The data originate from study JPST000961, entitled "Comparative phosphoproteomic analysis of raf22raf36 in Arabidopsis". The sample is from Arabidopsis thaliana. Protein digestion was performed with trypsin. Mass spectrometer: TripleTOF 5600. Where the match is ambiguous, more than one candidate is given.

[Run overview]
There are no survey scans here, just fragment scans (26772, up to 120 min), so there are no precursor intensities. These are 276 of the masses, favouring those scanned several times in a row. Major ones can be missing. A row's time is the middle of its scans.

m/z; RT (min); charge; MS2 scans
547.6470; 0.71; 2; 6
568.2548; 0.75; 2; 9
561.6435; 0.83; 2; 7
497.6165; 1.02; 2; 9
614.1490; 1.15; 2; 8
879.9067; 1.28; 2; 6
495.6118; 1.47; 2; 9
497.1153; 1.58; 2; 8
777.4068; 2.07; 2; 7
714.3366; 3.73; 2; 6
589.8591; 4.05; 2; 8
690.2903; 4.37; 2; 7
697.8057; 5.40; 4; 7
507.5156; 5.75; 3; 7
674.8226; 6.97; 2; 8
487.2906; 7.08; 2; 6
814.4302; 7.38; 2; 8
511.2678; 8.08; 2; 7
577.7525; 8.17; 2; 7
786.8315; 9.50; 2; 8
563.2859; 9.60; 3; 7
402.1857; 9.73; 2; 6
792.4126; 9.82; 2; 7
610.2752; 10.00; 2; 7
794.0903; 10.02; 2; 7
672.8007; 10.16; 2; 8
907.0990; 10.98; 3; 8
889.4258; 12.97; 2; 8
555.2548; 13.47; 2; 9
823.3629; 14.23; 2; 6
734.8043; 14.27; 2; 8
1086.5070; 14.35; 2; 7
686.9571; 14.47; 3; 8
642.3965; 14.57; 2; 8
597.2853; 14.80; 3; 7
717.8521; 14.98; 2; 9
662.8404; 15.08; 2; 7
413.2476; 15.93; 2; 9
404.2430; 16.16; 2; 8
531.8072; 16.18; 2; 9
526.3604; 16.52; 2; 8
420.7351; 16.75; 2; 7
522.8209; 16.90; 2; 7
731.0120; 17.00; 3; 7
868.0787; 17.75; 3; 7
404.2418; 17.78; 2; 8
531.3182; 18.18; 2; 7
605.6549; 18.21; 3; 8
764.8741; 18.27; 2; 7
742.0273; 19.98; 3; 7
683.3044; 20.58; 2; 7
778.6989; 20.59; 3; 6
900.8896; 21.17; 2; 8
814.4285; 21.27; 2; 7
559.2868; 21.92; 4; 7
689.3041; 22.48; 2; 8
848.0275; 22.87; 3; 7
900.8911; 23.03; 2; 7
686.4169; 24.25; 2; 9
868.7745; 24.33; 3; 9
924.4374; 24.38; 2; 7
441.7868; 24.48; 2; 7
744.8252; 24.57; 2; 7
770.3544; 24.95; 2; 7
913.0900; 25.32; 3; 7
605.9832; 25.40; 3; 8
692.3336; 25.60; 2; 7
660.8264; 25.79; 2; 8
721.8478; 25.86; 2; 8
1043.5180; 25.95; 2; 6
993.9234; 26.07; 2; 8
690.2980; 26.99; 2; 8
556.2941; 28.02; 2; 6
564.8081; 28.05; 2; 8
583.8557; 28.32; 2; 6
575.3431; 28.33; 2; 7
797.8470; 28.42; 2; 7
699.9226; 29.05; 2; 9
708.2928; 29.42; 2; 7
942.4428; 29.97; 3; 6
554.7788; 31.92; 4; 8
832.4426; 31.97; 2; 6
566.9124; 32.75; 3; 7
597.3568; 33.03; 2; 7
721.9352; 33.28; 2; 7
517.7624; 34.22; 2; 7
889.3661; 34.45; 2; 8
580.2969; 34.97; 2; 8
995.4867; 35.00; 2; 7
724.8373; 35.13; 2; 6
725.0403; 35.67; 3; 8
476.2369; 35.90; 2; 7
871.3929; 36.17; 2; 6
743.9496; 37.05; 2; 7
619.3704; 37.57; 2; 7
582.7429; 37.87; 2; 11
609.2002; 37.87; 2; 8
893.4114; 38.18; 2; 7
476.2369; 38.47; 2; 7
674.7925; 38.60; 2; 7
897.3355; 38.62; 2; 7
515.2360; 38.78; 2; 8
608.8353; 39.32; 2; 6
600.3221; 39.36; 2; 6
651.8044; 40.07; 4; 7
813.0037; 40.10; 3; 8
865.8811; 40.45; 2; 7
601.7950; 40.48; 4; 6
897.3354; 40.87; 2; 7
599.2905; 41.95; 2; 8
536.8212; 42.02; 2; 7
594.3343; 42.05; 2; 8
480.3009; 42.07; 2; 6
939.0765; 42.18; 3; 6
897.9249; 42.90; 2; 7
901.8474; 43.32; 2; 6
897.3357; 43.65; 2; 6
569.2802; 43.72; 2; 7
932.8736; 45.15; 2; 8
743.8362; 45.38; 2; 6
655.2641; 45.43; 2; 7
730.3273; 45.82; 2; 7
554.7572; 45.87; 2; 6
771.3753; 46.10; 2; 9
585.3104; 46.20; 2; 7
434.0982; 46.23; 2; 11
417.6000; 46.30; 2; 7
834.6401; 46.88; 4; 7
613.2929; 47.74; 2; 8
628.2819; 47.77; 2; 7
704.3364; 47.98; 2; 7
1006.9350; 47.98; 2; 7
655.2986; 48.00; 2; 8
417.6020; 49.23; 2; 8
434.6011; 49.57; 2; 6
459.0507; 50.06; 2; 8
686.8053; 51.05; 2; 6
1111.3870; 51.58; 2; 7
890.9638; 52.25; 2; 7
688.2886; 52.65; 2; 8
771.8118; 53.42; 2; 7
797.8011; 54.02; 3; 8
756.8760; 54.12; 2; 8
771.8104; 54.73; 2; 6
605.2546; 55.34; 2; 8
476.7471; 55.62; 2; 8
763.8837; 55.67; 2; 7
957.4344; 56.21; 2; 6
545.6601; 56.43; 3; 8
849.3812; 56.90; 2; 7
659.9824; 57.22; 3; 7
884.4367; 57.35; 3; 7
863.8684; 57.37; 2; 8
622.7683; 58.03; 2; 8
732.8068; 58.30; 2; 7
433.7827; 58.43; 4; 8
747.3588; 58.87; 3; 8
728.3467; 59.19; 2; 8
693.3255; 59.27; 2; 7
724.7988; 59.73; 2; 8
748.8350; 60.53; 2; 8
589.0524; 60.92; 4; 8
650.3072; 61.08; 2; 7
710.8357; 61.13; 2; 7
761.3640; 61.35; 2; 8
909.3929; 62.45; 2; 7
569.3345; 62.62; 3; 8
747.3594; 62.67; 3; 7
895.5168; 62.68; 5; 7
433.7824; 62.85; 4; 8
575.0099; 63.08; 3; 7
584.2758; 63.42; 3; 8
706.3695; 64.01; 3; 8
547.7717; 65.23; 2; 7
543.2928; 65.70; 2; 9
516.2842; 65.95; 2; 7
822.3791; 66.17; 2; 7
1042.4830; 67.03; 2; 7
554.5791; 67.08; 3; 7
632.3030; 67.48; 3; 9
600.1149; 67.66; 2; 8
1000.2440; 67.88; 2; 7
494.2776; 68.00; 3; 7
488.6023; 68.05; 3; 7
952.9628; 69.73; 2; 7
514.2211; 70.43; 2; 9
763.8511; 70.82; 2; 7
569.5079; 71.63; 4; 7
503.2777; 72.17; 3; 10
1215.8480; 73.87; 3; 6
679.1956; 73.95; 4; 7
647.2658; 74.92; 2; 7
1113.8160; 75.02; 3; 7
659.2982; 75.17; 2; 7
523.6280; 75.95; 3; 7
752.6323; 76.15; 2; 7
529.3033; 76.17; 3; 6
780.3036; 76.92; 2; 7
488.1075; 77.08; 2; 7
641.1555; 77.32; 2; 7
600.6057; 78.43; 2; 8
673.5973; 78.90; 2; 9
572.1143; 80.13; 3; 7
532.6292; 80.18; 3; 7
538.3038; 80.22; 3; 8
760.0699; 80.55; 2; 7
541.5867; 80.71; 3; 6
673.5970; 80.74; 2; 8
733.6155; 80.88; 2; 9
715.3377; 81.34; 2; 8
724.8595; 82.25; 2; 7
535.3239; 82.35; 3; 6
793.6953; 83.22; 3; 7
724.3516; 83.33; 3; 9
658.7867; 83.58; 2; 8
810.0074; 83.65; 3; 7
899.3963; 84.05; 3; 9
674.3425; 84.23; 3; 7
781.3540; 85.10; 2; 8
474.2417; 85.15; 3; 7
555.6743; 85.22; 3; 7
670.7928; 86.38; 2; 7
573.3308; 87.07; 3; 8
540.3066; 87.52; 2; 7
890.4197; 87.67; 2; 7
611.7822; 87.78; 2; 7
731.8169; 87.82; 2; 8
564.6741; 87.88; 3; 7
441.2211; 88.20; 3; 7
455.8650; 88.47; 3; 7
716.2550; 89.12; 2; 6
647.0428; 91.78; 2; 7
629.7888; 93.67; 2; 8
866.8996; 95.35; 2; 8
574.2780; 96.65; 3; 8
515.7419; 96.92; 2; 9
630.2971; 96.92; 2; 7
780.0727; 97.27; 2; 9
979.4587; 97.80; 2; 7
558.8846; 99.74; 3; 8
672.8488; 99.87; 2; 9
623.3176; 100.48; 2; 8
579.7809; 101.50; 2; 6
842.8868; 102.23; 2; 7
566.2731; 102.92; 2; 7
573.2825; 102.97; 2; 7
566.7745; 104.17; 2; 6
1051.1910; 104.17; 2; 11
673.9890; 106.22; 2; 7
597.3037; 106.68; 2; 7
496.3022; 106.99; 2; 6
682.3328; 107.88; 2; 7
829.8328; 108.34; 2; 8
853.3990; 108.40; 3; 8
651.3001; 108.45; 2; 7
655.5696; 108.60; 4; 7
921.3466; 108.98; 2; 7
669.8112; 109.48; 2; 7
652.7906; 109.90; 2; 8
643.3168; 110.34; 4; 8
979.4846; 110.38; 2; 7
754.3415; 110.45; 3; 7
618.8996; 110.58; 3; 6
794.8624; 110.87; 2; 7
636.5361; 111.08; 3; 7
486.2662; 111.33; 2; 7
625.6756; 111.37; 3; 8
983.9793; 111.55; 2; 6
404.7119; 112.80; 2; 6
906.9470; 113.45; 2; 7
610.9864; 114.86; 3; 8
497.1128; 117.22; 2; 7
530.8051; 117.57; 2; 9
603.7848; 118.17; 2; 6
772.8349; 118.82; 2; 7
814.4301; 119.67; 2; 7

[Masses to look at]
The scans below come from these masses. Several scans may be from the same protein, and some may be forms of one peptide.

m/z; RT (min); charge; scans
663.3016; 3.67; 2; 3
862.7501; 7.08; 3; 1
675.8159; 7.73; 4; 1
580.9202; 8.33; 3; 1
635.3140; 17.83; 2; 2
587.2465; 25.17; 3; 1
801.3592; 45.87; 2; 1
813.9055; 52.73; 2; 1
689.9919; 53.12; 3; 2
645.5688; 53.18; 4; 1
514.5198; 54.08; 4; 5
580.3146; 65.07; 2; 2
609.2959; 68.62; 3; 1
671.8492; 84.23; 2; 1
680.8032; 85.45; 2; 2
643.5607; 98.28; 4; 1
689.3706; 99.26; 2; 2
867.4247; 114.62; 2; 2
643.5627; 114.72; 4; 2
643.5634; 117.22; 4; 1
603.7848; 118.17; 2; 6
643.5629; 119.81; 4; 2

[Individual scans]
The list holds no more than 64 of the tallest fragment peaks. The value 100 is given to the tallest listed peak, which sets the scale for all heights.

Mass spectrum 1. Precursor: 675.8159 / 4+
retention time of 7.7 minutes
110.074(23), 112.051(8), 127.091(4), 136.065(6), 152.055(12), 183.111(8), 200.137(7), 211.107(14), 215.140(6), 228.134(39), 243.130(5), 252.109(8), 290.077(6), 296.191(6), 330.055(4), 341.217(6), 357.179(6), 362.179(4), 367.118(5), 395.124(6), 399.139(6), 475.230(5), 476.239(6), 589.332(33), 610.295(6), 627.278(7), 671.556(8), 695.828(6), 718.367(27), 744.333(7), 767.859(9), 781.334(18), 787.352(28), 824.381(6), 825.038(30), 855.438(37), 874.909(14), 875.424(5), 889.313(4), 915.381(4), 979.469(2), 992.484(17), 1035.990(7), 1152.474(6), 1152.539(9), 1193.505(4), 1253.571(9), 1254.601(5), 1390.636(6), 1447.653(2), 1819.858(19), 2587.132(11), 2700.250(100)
Top candidate: LNIEC(cam)NHATLSGHTC(cam)HHELETAR
Est. probability: 99%
Lower-ranked matches: n/a
Protein: Xylose isomerase (XYLA, Q9FKK7)
Ions assigned: 110.074 H immonium | 200.137 a2+ | 211.107 b2-NH3+ | 215.140 int(TL) | 228.134 b2+ | 252.109 int(NH) | 341.217 b3+ | 357.179 int(NIE) | 476.239 y4+ | 589.332 y5+ | 627.278 y10++ | 671.556 parent-NH3++++ | 695.828 y11++ | 718.367 y6+ | 744.333 b6+ | 767.859 y13++ | 787.352 y20+++ | 824.381 y14++ | 825.038 y21+++ | 855.438 y7+ | 874.909 y15++ | 992.484 y8+ | 1035.990 y18++ | 1152.539 y9+ | 1253.571 b11+ | 1390.636 y11+ | 1447.653 b13+ | 1819.858 y16+ | 2587.132 y22+

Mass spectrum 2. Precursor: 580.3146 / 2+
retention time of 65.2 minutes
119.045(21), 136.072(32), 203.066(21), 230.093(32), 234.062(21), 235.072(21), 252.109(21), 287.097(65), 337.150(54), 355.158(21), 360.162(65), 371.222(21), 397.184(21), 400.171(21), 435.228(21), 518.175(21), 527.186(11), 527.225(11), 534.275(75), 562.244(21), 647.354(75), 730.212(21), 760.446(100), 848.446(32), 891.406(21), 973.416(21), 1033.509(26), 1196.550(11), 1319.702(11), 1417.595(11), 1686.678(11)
Top candidate: none found

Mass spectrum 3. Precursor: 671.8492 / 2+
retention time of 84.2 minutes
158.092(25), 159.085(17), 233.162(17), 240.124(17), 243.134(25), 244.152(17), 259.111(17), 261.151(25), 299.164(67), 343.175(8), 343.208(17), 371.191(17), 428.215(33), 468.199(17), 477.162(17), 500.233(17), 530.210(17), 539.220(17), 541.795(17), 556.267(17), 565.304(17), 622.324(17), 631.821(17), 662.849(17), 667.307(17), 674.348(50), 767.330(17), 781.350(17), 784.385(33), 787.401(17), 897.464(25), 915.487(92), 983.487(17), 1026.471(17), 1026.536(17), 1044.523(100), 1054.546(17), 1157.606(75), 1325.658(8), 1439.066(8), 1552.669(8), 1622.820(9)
Top candidate: NALEQLDQAVNK
Est. probability: 99%
Lower-ranked matches: n/a
Protein: Superoxide dismutase [Mn] 1, mitochondrial (MSD1, O81235)
Ions assigned: 158.092 a2+ | 243.134 int(LE) | 261.151 y2+ | 371.191 int(LEQ) | 428.215 b4+ | 556.267 b5+ | 662.849 parent-H2O++ | 674.348 y6+ | 784.385 b7+ | 897.464 y8-H2O+ | 915.487 y8+ | 983.487 b9+ | 1026.536 y9-H2O+ | 1044.523 y9+ | 1157.606 y10+

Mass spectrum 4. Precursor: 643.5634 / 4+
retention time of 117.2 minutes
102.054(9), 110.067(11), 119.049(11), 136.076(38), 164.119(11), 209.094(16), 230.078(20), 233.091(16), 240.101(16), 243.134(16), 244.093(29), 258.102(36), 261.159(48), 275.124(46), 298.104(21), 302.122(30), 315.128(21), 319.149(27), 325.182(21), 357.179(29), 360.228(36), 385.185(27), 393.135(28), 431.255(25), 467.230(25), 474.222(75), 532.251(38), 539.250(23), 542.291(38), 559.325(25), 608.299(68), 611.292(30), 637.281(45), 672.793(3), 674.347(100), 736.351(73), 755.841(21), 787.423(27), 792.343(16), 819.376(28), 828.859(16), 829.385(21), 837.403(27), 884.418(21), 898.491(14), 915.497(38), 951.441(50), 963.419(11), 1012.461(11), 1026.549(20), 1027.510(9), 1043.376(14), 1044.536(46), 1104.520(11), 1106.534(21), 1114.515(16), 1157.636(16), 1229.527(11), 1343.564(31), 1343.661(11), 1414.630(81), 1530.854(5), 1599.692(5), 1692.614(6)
Top candidate: HHQAYVTNYN(deam)NALEQLDQAVNK
Est. probability: 40%
Lower-ranked matches: HHQAYVTNYNN(deam)ALEQLDQAVNK (30%); HHQAYVTNYNNALEQLDQAVNK selected as M+1 (30%)
Protein: Superoxide dismutase [Mn] 1, mitochondrial (MSD1, O81235)
Ions assigned (best match): 102.054 E immonium | 136.076 Y immonium | 230.078 int(N(deam)N) | 243.134 int(LE) | 244.093 int(DQ) | 261.159 y2+ | 275.124 b2+ | 315.128 int(DQA) | 319.149 b5++ | 357.179 int(QLD) | 360.228 y3+ | 431.255 y4+ | 474.222 b4+ | 542.291 y5-NH3+ | 559.325 y5+ | 637.281 b5+ | 674.347 y6+ | 736.351 b6+ | 755.841 b13-NH3++ | 787.423 y7+ | 819.376 b7-H2O+ | 828.859 b14++ | 837.403 b7+ | 915.497 y8+ | 951.441 b8+ | 1027.510 y9-NH3+ | 1044.536 y9+ | 1114.515 b9+ | 1157.636 y10+ | 1229.527 b10+ | 1343.564 b11+ | 1414.630 b12+

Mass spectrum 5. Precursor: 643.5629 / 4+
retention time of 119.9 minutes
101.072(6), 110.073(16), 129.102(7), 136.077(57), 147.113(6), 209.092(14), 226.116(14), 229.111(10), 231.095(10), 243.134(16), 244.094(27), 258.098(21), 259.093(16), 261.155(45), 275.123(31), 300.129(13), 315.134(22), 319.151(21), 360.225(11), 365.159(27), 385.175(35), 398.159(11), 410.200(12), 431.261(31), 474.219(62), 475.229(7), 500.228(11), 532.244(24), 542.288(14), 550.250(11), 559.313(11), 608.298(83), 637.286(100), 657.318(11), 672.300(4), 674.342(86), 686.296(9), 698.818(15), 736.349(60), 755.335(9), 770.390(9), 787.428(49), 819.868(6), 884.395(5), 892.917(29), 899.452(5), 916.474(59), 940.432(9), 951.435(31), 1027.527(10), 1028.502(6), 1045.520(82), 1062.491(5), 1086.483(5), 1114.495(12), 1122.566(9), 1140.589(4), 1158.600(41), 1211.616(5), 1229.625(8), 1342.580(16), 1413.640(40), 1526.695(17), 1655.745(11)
Top candidate: HHQAYVTNYNNALEQ(deam)LDQAVNK
Est. probability: 99%
Lower-ranked matches: n/a
Protein: Superoxide dismutase [Mn] 1, mitochondrial (MSD1, O81235)
Ions assigned: 101.072 Q immonium | 110.073 H immonium | 129.102 y1-H2O+ | 136.077 Y immonium | 147.113 y1+ | 231.095 int(EQ(deam)-CO) | 243.134 int(LE) | 259.093 int(EQ(deam)) | 261.155 y2+ | 275.123 b2+ | 300.129 int(NNA) | 319.151 b5++ | 360.225 y3+ | 385.175 b3-H2O+ | 410.200 b7-H2O++ | 431.261 y4+ | 474.219 b4+ | 542.288 y5-NH3+ | 559.313 y5+ | 637.286 b5+ | 657.318 y6-NH3+ | 674.342 y6+ | 698.818 b12-NH3++ | 736.349 b6+ | 755.335 b13-NH3++ | 770.390 y7-NH3+ | 787.428 y7+ | 819.868 b14-NH3++ | 884.395 b15-NH3++ | 892.917 b15++ | 899.452 y8-NH3+ | 916.474 y8+ | 940.432 b16-H2O++ | 951.435 b8+ | 1028.502 y9-NH3+ | 1045.520 y9+ | 1062.491 b18-NH3++ | 1114.495 b9+ | 1140.589 y10-H2O+ | 1158.600 y10+ | 1211.616 y11-H2O+ | 1229.625 y11+ | 1342.580 b11+ | 1413.640 b12+ | 1526.695 b13+ | 1655.745 b14+

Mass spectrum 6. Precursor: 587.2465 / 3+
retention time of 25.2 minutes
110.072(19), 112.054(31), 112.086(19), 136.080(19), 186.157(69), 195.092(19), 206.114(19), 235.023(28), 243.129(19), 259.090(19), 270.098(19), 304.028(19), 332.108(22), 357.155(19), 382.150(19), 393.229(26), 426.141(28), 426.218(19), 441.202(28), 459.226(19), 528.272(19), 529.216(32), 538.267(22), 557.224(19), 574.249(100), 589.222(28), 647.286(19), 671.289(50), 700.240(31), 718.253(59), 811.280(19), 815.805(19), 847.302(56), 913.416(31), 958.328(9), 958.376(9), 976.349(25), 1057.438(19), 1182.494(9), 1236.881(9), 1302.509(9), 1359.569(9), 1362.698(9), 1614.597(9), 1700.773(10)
Top candidate: KADGSDPLEEYC(gsh)K
Est. probability: 85%
Lower-ranked matches: another sequence or form (15%)
Protein: CP12-2 (AXX17_At3g56690, A0A178VHQ2)
Ions assigned: 441.202 b5-H2O+ | 459.226 b5+ | 557.224 b6-NH3+ | 574.249 b6+ | 671.289 b7+ | 700.240 y3-H2O+ | 718.253 y3+ | 847.302 y4+ | 913.416 b9+ | 958.328 y5-H2O+ | 976.349 y5+ | 1614.597 y12-NH3+

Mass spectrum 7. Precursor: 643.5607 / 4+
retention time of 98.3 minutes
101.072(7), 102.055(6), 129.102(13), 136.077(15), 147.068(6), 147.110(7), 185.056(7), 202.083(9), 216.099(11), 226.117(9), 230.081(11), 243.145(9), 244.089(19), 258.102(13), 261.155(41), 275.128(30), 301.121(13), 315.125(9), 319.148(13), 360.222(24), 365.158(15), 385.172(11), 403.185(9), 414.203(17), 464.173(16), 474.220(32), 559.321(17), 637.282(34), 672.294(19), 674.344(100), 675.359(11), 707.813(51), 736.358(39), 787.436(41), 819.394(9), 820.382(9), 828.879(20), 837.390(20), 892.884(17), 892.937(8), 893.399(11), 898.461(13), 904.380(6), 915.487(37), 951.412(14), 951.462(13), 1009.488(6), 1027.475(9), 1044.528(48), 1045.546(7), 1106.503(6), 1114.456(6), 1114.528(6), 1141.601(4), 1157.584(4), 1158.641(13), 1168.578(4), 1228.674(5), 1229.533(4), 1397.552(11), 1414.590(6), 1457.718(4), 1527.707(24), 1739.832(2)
The same precursor as scan 5, but 22 min earlier. A modification may sit on another residue here, which would move the fragments between the two sites. The peaks in common include scan 5's b5++, b6+, y1+, y2+, y3+, y5+, y6+ and y7+.
Top candidate: HHQAYVTNYN(deam)NALEQLDQAVNK
Est. probability: 75%
Lower-ranked matches: HHQAYVTN(deam)YNNALEQLDQAVNK (10%); HHQAYVTNYNN(deam)ALEQLDQAVNK (10%)
The site of the modification is ambiguous.
Protein: Superoxide dismutase [Mn] 1, mitochondrial (MSD1, O81235)
Ions assigned (best match): 101.072 Q immonium | 102.055 E immonium | 129.102 y1-H2O+ | 136.077 Y immonium | 147.110 y1+ | 216.099 int(TN) | 243.145 y2-H2O+ | 261.155 y2+ | 275.128 b2+ | 319.148 b5++ | 360.222 y3+ | 385.172 b3-H2O+ | 403.185 b3+ | 474.220 b4+ | 559.321 y5+ | 637.282 b5+ | 672.294 b11++ | 674.344 y6+ | 707.813 b12++ | 736.358 b6+ | 787.436 y7+ | 819.394 b7-H2O+ | 820.382 b7-NH3+ | 828.879 b14++ | 837.390 b7+ | 898.461 y8-NH3+ | 915.487 y8+ | 951.462 b8+ | 1044.528 y9+ | 1106.503 b19++ | 1114.528 b9+ | 1228.674 y11+ | 1229.533 b10+ | 1414.590 b12+ | 1457.718 y13+ | 1527.707 b13+

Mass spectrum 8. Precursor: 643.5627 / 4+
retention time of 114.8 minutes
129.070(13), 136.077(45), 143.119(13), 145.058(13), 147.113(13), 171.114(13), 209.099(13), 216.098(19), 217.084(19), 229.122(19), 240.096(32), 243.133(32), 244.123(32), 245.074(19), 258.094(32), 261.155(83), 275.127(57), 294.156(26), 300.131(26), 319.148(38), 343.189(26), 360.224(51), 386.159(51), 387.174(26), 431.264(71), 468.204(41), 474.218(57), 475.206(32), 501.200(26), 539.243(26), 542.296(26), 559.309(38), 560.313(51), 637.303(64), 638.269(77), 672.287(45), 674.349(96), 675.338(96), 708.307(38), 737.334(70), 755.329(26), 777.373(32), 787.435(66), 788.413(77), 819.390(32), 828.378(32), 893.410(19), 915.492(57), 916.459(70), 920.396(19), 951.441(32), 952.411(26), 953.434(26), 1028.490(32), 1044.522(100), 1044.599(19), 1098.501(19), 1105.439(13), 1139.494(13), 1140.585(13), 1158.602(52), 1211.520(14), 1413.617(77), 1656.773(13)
Top candidate: HHQ(deam)AYVTNYNNALEQLDQAVNK
Est. probability: 45%
Lower-ranked matches: HHQAYVTNYNNALEQLDQAVNK selected as M+1 (25%); HHQAYVTNYNN(deam)ALEQLDQAVNK (10%); HHQAYVTNYN(deam)NALEQLDQAVNK (5%)
Protein: Superoxide dismutase [Mn] 1, mitochondrial (MSD1, O81235)
Ions assigned (best match): 136.077 Y immonium | 143.119 int(AV-CO) | 147.113 y1+ | 171.114 int(AV) | 216.098 int(TN) | 243.133 int(LE) | 261.155 y2+ | 275.127 b2+ | 300.131 int(NNA) | 360.224 y3+ | 386.159 b3-H2O+ | 431.264 y4+ | 468.204 b8-NH3++ | 475.206 b4+ | 542.296 y5-NH3+ | 559.309 y5+ | 638.269 b5+ | 672.287 b11++ | 674.349 y6+ | 737.334 b6+ | 787.435 y7+ | 915.492 y8+ | 952.411 b8+ | 1044.522 y9+ | 1140.585 y10-NH3+ | 1211.520 b10-H2O+

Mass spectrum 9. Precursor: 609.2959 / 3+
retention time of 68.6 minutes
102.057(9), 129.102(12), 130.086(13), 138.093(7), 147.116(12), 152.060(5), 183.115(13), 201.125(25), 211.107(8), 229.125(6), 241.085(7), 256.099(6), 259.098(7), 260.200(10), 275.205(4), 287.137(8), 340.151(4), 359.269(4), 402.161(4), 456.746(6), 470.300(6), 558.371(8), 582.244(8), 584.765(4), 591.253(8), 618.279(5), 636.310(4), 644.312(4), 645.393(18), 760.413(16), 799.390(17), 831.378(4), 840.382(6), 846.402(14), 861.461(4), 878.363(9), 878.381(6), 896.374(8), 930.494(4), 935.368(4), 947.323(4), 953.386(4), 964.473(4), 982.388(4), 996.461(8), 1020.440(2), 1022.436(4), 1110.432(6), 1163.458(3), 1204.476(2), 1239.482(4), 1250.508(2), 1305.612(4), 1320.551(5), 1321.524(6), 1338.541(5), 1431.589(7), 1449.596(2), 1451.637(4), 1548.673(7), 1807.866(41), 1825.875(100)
Top candidate: unidentified

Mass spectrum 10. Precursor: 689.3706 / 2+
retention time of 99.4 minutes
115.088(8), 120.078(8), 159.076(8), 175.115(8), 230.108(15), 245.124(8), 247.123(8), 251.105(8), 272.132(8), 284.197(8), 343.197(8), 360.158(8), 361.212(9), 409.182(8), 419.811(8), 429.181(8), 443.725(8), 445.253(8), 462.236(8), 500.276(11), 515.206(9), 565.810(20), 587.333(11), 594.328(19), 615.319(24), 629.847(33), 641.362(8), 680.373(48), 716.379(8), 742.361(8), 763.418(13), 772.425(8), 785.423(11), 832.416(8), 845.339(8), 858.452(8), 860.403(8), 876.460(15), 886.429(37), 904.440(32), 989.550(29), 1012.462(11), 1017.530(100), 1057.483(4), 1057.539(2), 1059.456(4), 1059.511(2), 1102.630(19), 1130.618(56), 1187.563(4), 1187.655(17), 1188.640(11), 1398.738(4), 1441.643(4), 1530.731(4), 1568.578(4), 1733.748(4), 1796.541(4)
Top candidate: DRPFVTSTIIGAT
Est. probability: 99%
Lower-ranked matches: n/a
Protein: F19P19.12 protein (F19P19.12, P93818)
Ions assigned: 120.078 F immonium | 272.132 b2+ | 284.197 int(IIG) | 343.197 y4-H2O+ | 361.212 y4+ | 443.725 b8-H2O++ | 500.276 b9-H2O++ | 565.810 b10++ | 587.333 a5+ | 594.328 b11++ | 615.319 b5+ | 629.847 b12++ | 680.373 parent-H2O++ | 716.379 b6+ | 763.418 y8+ | 876.460 a8+ | 886.429 b8-H2O+ | 904.440 b8+ | 1017.530 b9+ | 1102.630 a10+ | 1130.618 b10+ | 1187.655 b11+

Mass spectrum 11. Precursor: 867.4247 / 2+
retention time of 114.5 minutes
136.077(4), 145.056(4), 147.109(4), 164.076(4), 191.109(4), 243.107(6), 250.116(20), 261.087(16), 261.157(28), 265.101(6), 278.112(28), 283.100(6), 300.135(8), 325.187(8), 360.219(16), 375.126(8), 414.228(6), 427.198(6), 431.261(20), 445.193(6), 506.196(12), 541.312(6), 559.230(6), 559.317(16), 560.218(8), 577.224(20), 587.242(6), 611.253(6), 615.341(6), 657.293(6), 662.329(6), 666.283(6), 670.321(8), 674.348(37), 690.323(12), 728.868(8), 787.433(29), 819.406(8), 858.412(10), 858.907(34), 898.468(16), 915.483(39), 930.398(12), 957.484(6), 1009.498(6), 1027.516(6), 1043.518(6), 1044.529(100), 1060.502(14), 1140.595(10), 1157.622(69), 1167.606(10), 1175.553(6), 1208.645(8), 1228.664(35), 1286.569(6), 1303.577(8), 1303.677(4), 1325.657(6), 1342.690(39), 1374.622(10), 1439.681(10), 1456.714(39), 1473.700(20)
Against scan 3, this peptide measures about 391.15 Da heavier. Shared peaks include scan 3's y2+, y6+, y8+, y9+ and y10+. Moved by the same mass: that scan's b7+ to 1175.553 (b10+ here), b9+ to 1374.622 (b12+ here).
Top candidate: NYNNALEQLDQAVNK
Est. probability: 99%
Lower-ranked matches: n/a
Protein: Superoxide dismutase [Mn] 1, mitochondrial (MSD1, O81235)
Ions assigned: 136.077 Y immonium | 250.116 a2+ | 261.087 b2-NH3+ | 261.157 y2+ | 278.112 b2+ | 360.219 y3+ | 375.126 b3-NH3+ | 414.228 y4-NH3+ | 431.261 y4+ | 506.196 b4+ | 559.230 b5-H2O+ | 559.317 y5+ | 560.218 b5-NH3+ | 674.348 y6+ | 690.323 b6+ | 728.868 y13++ | 787.433 y7+ | 858.412 parent-H2O++ | 858.907 parent-NH3++ | 898.468 y8-NH3+ | 915.483 y8+ | 930.398 b8-NH3+ | 1027.516 y9-NH3+ | 1044.529 y9+ | 1060.502 b9+ | 1140.595 y10-NH3+ | 1157.622 y10+ | 1175.553 b10+ | 1228.664 y11+ | 1286.569 b11-NH3+ | 1303.577 b11+ | 1325.657 y12-NH3+ | 1342.690 y12+ | 1374.622 b12+ | 1456.714 y13+ | 1473.700 b13+

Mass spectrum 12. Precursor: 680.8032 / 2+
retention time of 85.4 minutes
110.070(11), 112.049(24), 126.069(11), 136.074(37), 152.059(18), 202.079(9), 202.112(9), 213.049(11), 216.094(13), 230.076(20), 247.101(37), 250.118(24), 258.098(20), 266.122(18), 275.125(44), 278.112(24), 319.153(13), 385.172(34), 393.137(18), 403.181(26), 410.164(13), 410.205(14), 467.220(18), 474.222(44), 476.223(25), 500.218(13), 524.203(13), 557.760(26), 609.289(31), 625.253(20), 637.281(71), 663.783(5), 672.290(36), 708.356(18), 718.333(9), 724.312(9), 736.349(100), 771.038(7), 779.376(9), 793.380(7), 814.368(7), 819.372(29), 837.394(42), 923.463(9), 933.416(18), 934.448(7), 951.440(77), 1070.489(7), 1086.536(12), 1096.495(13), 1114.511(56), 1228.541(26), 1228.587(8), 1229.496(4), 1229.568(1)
Relative to scan 5, the neutral mass is about 1210.63 Da lighter. Shared peaks include that scan's b2+, b4+, b5+, b6+, b8+ and b9+.
Top candidate: HHQAYVTNYNN
Est. probability: 99%
Lower-ranked matches: n/a
Protein: Superoxide dismutase [Mn] 1, mitochondrial (MSD1, O81235)
Ions assigned: 110.070 H immonium | 136.074 Y immonium | 230.076 y2-NH3+ | 247.101 y2+ | 250.118 int(NY-CO) | 266.122 int(HQ) | 275.125 b2+ | 278.112 int(NY) | 385.172 b3-H2O+ | 393.137 y3-NH3+ | 403.181 b3+ | 410.164 y3+ | 467.220 b8-H2O++ | 474.222 b4+ | 476.223 b8++ | 524.203 y4+ | 557.760 b9++ | 609.289 a5+ | 625.253 y5+ | 637.281 b5+ | 672.290 parent-NH3++ | 708.356 a6+ | 718.333 b6-H2O+ | 724.312 y6+ | 736.349 b6+ | 837.394 b7+ | 933.416 b8-H2O+ | 951.440 b8+ | 1096.495 b9-H2O+ | 1114.511 b9+ | 1228.541 b10+

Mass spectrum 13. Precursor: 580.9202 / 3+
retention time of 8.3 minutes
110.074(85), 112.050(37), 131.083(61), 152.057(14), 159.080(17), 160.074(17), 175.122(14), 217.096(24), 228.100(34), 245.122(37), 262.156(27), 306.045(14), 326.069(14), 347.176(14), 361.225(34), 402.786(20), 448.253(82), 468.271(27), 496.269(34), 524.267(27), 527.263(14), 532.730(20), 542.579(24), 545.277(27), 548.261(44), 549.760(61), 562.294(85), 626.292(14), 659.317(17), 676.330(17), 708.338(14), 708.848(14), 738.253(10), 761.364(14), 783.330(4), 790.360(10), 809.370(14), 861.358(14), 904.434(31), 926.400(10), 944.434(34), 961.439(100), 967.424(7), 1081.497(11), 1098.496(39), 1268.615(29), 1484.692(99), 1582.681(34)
Top candidate: SAS(ph)FGIHGNNNNSVSR
Est. probability: 65%
Lower-ranked matches: S(ph)ASFGIHGNNNNSVSR (30%)
The site of the modification is ambiguous.
Protein: Zinc finger CCCH domain-containing protein 29 (At2g40140, Q9XEE6)
Ions assigned (best match): 131.083 a2+ | 175.122 y1+ | 228.100 b3-H3PO4+ | 245.122 y2-NH3+ | 326.069 b3+ | 361.225 y3+ | 448.253 y4+ | 545.277 b6-H3PO4+ | 548.261 parent-H3PO4+++ | 549.760 y10++ | 562.294 y5+ | 626.292 y12-NH3++ | 659.317 y6-NH3+ | 676.330 y6+ | 708.338 y13++ | 783.330 y14-NH3++ | 904.434 y8+ | 944.434 y9-NH3+ | 961.439 y9+ | 967.424 b10-H3PO4+ | 1081.497 b11-H3PO4+ | 1098.496 y10+ | 1268.615 y12+ | 1484.692 y14-H3PO4+ | 1582.681 y14+

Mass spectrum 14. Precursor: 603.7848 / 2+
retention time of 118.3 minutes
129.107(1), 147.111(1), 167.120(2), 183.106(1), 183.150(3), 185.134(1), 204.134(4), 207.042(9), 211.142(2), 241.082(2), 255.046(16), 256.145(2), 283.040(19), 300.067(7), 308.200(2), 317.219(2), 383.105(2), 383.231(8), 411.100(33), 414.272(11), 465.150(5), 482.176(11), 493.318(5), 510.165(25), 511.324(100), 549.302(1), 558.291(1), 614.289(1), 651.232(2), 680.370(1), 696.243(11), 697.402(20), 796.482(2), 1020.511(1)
Top candidate: no confident match

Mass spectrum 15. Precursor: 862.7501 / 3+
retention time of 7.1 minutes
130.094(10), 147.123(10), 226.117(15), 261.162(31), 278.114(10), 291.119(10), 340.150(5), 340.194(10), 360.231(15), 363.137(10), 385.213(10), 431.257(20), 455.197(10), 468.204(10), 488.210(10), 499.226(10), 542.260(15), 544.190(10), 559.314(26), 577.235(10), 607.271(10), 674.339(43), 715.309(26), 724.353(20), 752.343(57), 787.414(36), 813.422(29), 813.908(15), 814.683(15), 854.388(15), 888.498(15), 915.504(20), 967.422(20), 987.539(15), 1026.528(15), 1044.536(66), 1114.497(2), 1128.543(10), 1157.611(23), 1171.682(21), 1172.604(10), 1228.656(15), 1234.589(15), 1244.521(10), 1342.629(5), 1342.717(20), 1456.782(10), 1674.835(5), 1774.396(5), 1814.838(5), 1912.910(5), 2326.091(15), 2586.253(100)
Top candidate: HH(ox)QAYVTNYNNALEQLDQAVNK
Est. probability: 40%
Lower-ranked matches: H(ox)HQAYVTNYNNALEQLDQAVNK (35%); another sequence or form (25%)
The site of the modification is ambiguous.
Protein: Superoxide dismutase [Mn] 1, mitochondrial (MSD1, O81235), if the peptide is right
Ions assigned (best match): 278.114 int(NY) | 291.119 b2+ | 360.231 y3+ | 385.213 y7-H2O++ | 431.257 y4+ | 559.314 y5+ | 674.339 y6+ | 715.309 b12++ | 724.353 a6+ | 752.343 b6+ | 915.504 y8+ | 967.422 b8+ | 1026.528 y9-H2O+ | 1044.536 y9+ | 1157.611 y10+ | 1228.656 y11+ | 1244.521 b10+ | 1342.717 y12+ | 1912.910 b16+ | 2326.091 b20+

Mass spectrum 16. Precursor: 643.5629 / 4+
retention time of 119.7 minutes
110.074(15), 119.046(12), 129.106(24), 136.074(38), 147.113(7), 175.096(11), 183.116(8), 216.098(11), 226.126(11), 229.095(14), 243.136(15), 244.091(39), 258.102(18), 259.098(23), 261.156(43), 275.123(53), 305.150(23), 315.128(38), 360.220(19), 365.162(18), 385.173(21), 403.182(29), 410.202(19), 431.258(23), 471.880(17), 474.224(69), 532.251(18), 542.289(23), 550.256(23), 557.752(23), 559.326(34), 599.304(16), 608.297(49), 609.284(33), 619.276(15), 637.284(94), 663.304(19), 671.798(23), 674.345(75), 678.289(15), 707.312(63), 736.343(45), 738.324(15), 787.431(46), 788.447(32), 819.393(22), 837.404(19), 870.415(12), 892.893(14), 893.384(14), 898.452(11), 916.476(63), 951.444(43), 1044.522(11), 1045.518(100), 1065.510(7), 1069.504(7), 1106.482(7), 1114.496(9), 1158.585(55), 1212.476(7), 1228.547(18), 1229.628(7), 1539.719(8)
The same precursor as scan 5 and at about the same time. Recurring here: scan 5's y4+, y5+, y6+, y7+, y8+, y9+, y10+ and y11+.
Top candidate: HHQAYVTNYNNALEQ(deam)LDQAVNK
Est. probability: 99%
Lower-ranked matches: n/a
Protein: Superoxide dismutase [Mn] 1, mitochondrial (MSD1, O81235)
Ions assigned: 110.074 H immonium | 136.074 Y immonium | 147.113 y1+ | 216.098 int(TN) | 229.095 int(NN) | 244.091 int(DQ) | 261.156 y2+ | 275.123 b2+ | 315.128 int(DQA) | 360.220 y3+ | 385.173 b3-H2O+ | 403.182 b3+ | 410.202 b7-H2O++ | 431.258 y4+ | 471.880 b12+++ | 474.224 b4+ | 542.289 y5-NH3+ | 557.752 b9++ | 559.326 y5+ | 609.284 a5+ | 619.276 b5-H2O+ | 637.284 b5+ | 671.798 b11++ | 674.345 y6+ | 707.312 b12++ | 736.343 b6+ | 787.431 y7+ | 819.393 b7-H2O+ | 837.404 b7+ | 892.893 b15++ | 898.452 y8-H2O+ | 916.476 y8+ | 951.444 b8+ | 1045.518 y9+ | 1114.496 b9+ | 1158.585 y10+ | 1228.547 b10+ | 1229.628 y11+

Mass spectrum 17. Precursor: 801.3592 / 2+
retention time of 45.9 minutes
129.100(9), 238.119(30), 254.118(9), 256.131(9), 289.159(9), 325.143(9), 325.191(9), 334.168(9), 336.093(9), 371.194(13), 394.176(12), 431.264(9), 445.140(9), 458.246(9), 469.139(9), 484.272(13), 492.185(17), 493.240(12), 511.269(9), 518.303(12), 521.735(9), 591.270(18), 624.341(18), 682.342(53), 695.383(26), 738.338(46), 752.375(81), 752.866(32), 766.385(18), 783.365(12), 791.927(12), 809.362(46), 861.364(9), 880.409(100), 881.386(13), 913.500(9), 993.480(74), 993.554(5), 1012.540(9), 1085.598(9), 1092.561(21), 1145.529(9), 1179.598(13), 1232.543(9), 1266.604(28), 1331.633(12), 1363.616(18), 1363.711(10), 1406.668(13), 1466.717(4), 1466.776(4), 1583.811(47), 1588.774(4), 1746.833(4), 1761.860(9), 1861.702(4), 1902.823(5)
Top candidate: S(ph)APSSVLAAFVDDDK
Est. probability: 99%
Lower-ranked matches: n/a
Protein: Transcription factor bHLH130 (BHLH130, Q66GR3)
Ions assigned: 238.119 b3-H3PO4+ | 256.131 int(APS) | 336.093 b3+ | 371.194 int(PSSV) | 492.185 y4+ | 591.270 y5+ | 624.341 b7-H3PO4+ | 682.342 y13++ | 695.383 b8-H3PO4+ | 738.338 y6+ | 752.375 parent-H3PO4++ | 809.362 y7+ | 880.409 y8+ | 993.480 y9+ | 1012.540 b11-H3PO4+ | 1092.561 y10+ | 1179.598 y11+ | 1266.604 y12+

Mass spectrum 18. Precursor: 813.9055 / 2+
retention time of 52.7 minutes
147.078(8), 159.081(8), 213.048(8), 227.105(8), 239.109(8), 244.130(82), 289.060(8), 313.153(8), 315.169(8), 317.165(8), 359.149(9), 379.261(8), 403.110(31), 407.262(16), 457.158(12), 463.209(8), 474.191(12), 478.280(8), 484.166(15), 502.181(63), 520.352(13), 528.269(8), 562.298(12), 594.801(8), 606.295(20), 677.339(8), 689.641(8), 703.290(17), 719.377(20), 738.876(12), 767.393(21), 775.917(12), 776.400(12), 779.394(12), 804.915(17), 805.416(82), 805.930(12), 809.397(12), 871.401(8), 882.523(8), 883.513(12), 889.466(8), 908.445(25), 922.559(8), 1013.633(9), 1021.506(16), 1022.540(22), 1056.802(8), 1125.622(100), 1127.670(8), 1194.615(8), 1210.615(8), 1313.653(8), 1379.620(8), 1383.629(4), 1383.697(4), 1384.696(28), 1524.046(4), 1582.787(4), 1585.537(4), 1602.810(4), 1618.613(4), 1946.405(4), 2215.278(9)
Top candidate: DGDDVPPLVIGFSAPQ
Est. probability: 90%
Lower-ranked matches: n/a
Protein: D-glycerate 3-kinase, chloroplastic (GLYK, Q944I4)
Ions assigned: 147.078 y1+ | 227.105 y2-NH3+ | 244.130 y2+ | 315.169 y3+ | 403.110 b4+ | 484.166 b5-H2O+ | 502.181 b5+ | 520.352 int(PPLVI) | 606.295 y6+ | 719.377 y7+ | 804.915 parent-H2O++ | 908.445 b9+ | 1021.506 b10+ | 1125.622 y11+ | 1383.697 b14+

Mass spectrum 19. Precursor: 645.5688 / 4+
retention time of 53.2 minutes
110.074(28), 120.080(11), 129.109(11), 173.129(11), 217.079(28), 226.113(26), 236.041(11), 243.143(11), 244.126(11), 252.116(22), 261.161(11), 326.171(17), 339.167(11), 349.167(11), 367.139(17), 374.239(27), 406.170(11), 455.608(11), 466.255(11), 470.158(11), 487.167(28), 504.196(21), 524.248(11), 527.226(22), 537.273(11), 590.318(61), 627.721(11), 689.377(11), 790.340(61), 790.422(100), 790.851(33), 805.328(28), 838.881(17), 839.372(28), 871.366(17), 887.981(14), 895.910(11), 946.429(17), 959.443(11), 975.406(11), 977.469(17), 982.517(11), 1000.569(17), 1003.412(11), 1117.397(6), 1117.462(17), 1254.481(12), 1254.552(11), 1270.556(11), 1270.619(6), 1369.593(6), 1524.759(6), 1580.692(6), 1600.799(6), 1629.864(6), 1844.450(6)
Top candidate: NHDHVSDTPNHPLDPLTVSEINK
Est. probability: 99%
Lower-ranked matches: n/a
Protein: Amine oxidase (T4C9.130, Q9STI2)
Ions assigned: 243.143 y4-H2O++ | 244.126 y2-NH3+ | 261.161 y2+ | 326.171 int(PLD) | 367.139 b3+ | 374.239 y3+ | 487.167 b4-NH3+ | 504.196 b4+ | 527.226 b14+++ | 590.318 y5+ | 689.377 y6+ | 790.340 b14++ | 790.422 y7+ | 805.328 b7+ | 838.881 b15++ | 887.981 y16++ | 1000.569 y9+ | 1003.412 b9+ | 1117.462 b10+

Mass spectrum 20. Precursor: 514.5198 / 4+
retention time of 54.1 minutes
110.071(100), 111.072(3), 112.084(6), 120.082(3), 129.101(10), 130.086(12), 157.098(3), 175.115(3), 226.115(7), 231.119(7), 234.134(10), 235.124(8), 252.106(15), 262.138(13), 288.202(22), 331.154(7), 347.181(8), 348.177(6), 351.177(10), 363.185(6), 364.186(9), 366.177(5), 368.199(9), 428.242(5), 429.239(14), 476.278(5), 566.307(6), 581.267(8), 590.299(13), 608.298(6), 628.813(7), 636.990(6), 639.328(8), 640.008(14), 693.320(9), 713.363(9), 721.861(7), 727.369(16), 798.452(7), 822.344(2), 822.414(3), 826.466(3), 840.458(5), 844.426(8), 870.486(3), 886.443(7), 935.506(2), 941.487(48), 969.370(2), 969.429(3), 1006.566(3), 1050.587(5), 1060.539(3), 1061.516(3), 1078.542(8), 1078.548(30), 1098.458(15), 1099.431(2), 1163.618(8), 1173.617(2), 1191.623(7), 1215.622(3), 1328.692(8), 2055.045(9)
Top candidate: HPNRPTFLDHIHNITDK
Est. probability: 99%
Lower-ranked matches: n/a
Protein: Acetyl-coenzyme A carboxylase carboxyl transferase subunit alpha, chloroplastic (CAC3, Q9LD43)
Ions assigned: 110.071 H immonium | 120.082 F immonium | 129.101 y1-H2O+ | 130.086 y1-NH3+ | 235.124 b2+ | 262.138 y2+ | 331.154 b3-H2O+ | 363.185 y3+ | 364.186 y6++ | 366.177 int(LDH) | 476.278 y4+ | 566.307 int(PNRPT) | 608.298 b10++ | 636.990 b16+++ | 640.008 y16+++ | 727.369 y6+ | 840.458 y7+ | 1060.539 b9-H2O+ | 1061.516 b9-NH3+ | 1078.542 b9+ | 1215.622 b10+ | 1328.692 b11+ | 2055.045 parent+

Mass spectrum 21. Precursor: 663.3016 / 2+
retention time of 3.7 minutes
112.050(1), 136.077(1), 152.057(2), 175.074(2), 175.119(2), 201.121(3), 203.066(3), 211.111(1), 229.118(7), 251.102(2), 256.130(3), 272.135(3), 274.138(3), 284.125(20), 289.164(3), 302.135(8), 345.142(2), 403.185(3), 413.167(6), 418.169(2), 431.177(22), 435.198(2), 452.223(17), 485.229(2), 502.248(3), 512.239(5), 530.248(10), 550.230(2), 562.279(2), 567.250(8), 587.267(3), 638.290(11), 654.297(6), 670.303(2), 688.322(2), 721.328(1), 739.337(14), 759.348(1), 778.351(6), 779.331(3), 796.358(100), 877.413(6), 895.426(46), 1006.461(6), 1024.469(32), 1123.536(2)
Top candidate: DSVEVGTADYNR
Est. probability: 99%
Lower-ranked matches: n/a
Protein: Beta-glucosidase 22 (BGLU22, Q9C8Y9)
Ions assigned: 136.077 Y immonium | 175.074 a2+ | 175.119 y1+ | 201.121 int(VE-CO) | 203.066 b2+ | 229.118 int(VE) | 272.135 y2-NH3+ | 274.138 a3+ | 284.125 b3-H2O+ | 289.164 y2+ | 302.135 b3+ | 345.142 int(GTAD) | 403.185 a4+ | 413.167 b4-H2O+ | 431.177 b4+ | 435.198 y3-NH3+ | 452.223 y3+ | 502.248 a5+ | 512.239 b5-H2O+ | 530.248 b5+ | 550.230 y4-NH3+ | 567.250 y4+ | 587.267 b6+ | 638.290 y5+ | 654.297 parent-H2O++ | 670.303 b7-H2O+ | 688.322 b7+ | 721.328 y6-H2O+ | 739.337 y6+ | 759.348 b8+ | 778.351 y7-H2O+ | 779.331 y7-NH3+ | 796.358 y7+ | 877.413 y8-H2O+ | 895.426 y8+ | 1006.461 y9-H2O+ | 1024.469 y9+ | 1123.536 y10+

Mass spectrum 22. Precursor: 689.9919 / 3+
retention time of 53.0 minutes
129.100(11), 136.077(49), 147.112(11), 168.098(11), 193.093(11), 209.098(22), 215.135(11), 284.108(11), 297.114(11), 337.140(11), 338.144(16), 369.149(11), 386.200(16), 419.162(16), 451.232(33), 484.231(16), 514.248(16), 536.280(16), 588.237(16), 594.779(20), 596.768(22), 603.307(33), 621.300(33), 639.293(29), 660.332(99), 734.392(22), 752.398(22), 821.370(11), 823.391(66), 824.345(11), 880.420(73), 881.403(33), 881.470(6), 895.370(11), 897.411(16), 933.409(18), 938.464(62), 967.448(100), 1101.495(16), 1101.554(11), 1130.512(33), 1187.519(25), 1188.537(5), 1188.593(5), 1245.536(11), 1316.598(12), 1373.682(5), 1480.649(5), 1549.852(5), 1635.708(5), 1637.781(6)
Top candidate: AHELSTIEGYSGYGAEQGAK
Est. probability: 99%
Lower-ranked matches: n/a
Protein: LL-diaminopimelate aminotransferase, chloroplastic (DAP, Q93ZN9)
Ions assigned: 136.077 Y immonium | 147.112 y1+ | 338.144 b3+ | 386.200 y4-NH3+ | 451.232 b4+ | 484.231 y10++ | 594.779 b11++ | 603.307 y6+ | 621.300 b6-H2O+ | 660.332 y7+ | 734.392 b7-H2O+ | 752.398 b7+ | 823.391 y8+ | 880.420 y9+ | 897.411 b17++ | 938.464 b9+ | 967.448 y10+ | 1130.512 y11+ | 1187.519 y12+ | 1188.537 b11+ | 1316.598 y13+

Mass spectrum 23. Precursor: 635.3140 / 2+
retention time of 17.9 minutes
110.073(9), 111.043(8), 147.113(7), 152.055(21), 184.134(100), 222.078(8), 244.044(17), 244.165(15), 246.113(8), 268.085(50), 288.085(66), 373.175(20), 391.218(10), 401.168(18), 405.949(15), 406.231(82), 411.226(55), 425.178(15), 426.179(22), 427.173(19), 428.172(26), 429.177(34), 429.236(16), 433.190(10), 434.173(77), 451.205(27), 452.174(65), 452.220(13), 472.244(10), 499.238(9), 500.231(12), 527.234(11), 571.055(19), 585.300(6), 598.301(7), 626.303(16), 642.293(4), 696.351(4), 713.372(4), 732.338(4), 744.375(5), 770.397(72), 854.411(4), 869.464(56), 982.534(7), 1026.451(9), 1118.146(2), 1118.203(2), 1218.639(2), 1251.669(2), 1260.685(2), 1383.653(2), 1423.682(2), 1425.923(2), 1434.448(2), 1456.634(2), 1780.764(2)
Top candidate: DGDIVGQGFHPK
Est. probability: 99%
Lower-ranked matches: n/a
Protein: Riboflavin biosynthesis protein PYRD, chloroplastic (PYRD, Q8GWP5)
Ions assigned: 110.073 H immonium | 147.113 y1+ | 244.165 y2+ | 288.085 b3+ | 401.168 b4+ | 500.231 b5+ | 626.303 parent-H2O++ | 696.351 y6-NH3+ | 713.372 y6+ | 770.397 y7+ | 869.464 y8+ | 982.534 y9+ | 1026.451 b10+

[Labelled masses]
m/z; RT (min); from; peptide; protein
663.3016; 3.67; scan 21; DSVEVGTADYNR; BGLU22
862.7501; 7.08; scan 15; HH(ox)QAYVTNYNNALEQLDQAVNK (only a guess); MSD1, if the peptide is right
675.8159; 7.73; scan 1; LNIEC(cam)NHATLSGHTC(cam)HHELETAR; XYLA
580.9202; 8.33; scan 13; SAS(ph)FGIHGNNNNSVSR (site uncertain); At2g40140
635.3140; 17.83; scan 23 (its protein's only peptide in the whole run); DGDIVGQGFHPK; PYRD (rests on one peptide)
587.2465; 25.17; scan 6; KADGSDPLEEYC(gsh)K; CP12-2 (A0A178VHQ2)
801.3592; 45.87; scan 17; S(ph)APSSVLAAFVDDDK; BHLH130
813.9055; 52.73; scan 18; DGDDVPPLVIGFSAPQ; GLYK
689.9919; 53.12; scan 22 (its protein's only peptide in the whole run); AHELSTIEGYSGYGAEQGAK; DAP (rests on one peptide)
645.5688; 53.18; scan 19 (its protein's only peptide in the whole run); NHDHVSDTPNHPLDPLTVSEINK; T4C9.130 (rests on one peptide)
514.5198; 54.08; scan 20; HPNRPTFLDHIHNITDK; CAC3
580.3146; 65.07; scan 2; no label; -
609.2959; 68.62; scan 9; no label; -
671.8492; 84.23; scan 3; NALEQLDQAVNK; MSD1
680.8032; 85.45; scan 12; HHQAYVTNYNN; MSD1
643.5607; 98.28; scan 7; HHQAYVTNYN(deam)NALEQLDQAVNK (site uncertain); MSD1
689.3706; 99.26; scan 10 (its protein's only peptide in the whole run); DRPFVTSTIIGAT; F19P19.12 (rests on one peptide)
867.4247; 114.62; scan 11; NYNNALEQLDQAVNK; MSD1
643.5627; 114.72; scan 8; HHQ(deam)AYVTNYNNALEQLDQAVNK (modification uncertain); MSD1
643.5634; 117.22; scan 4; HHQAYVTNYN(deam)NALEQLDQAVNK (modification uncertain); MSD1
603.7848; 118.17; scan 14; no label; -
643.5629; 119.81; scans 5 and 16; HHQAYVTNYNNALEQ(deam)LDQAVNK; MSD1

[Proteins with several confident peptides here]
- Scans 3, 4, 5, 7, 8, 11, 12 and 16: 4 peptides of Superoxide dismutase [Mn] 1, mitochondrial (MSD1, O81235). These scans cover residues 59-80 of its 231 residues. Scan 15 may belong here too.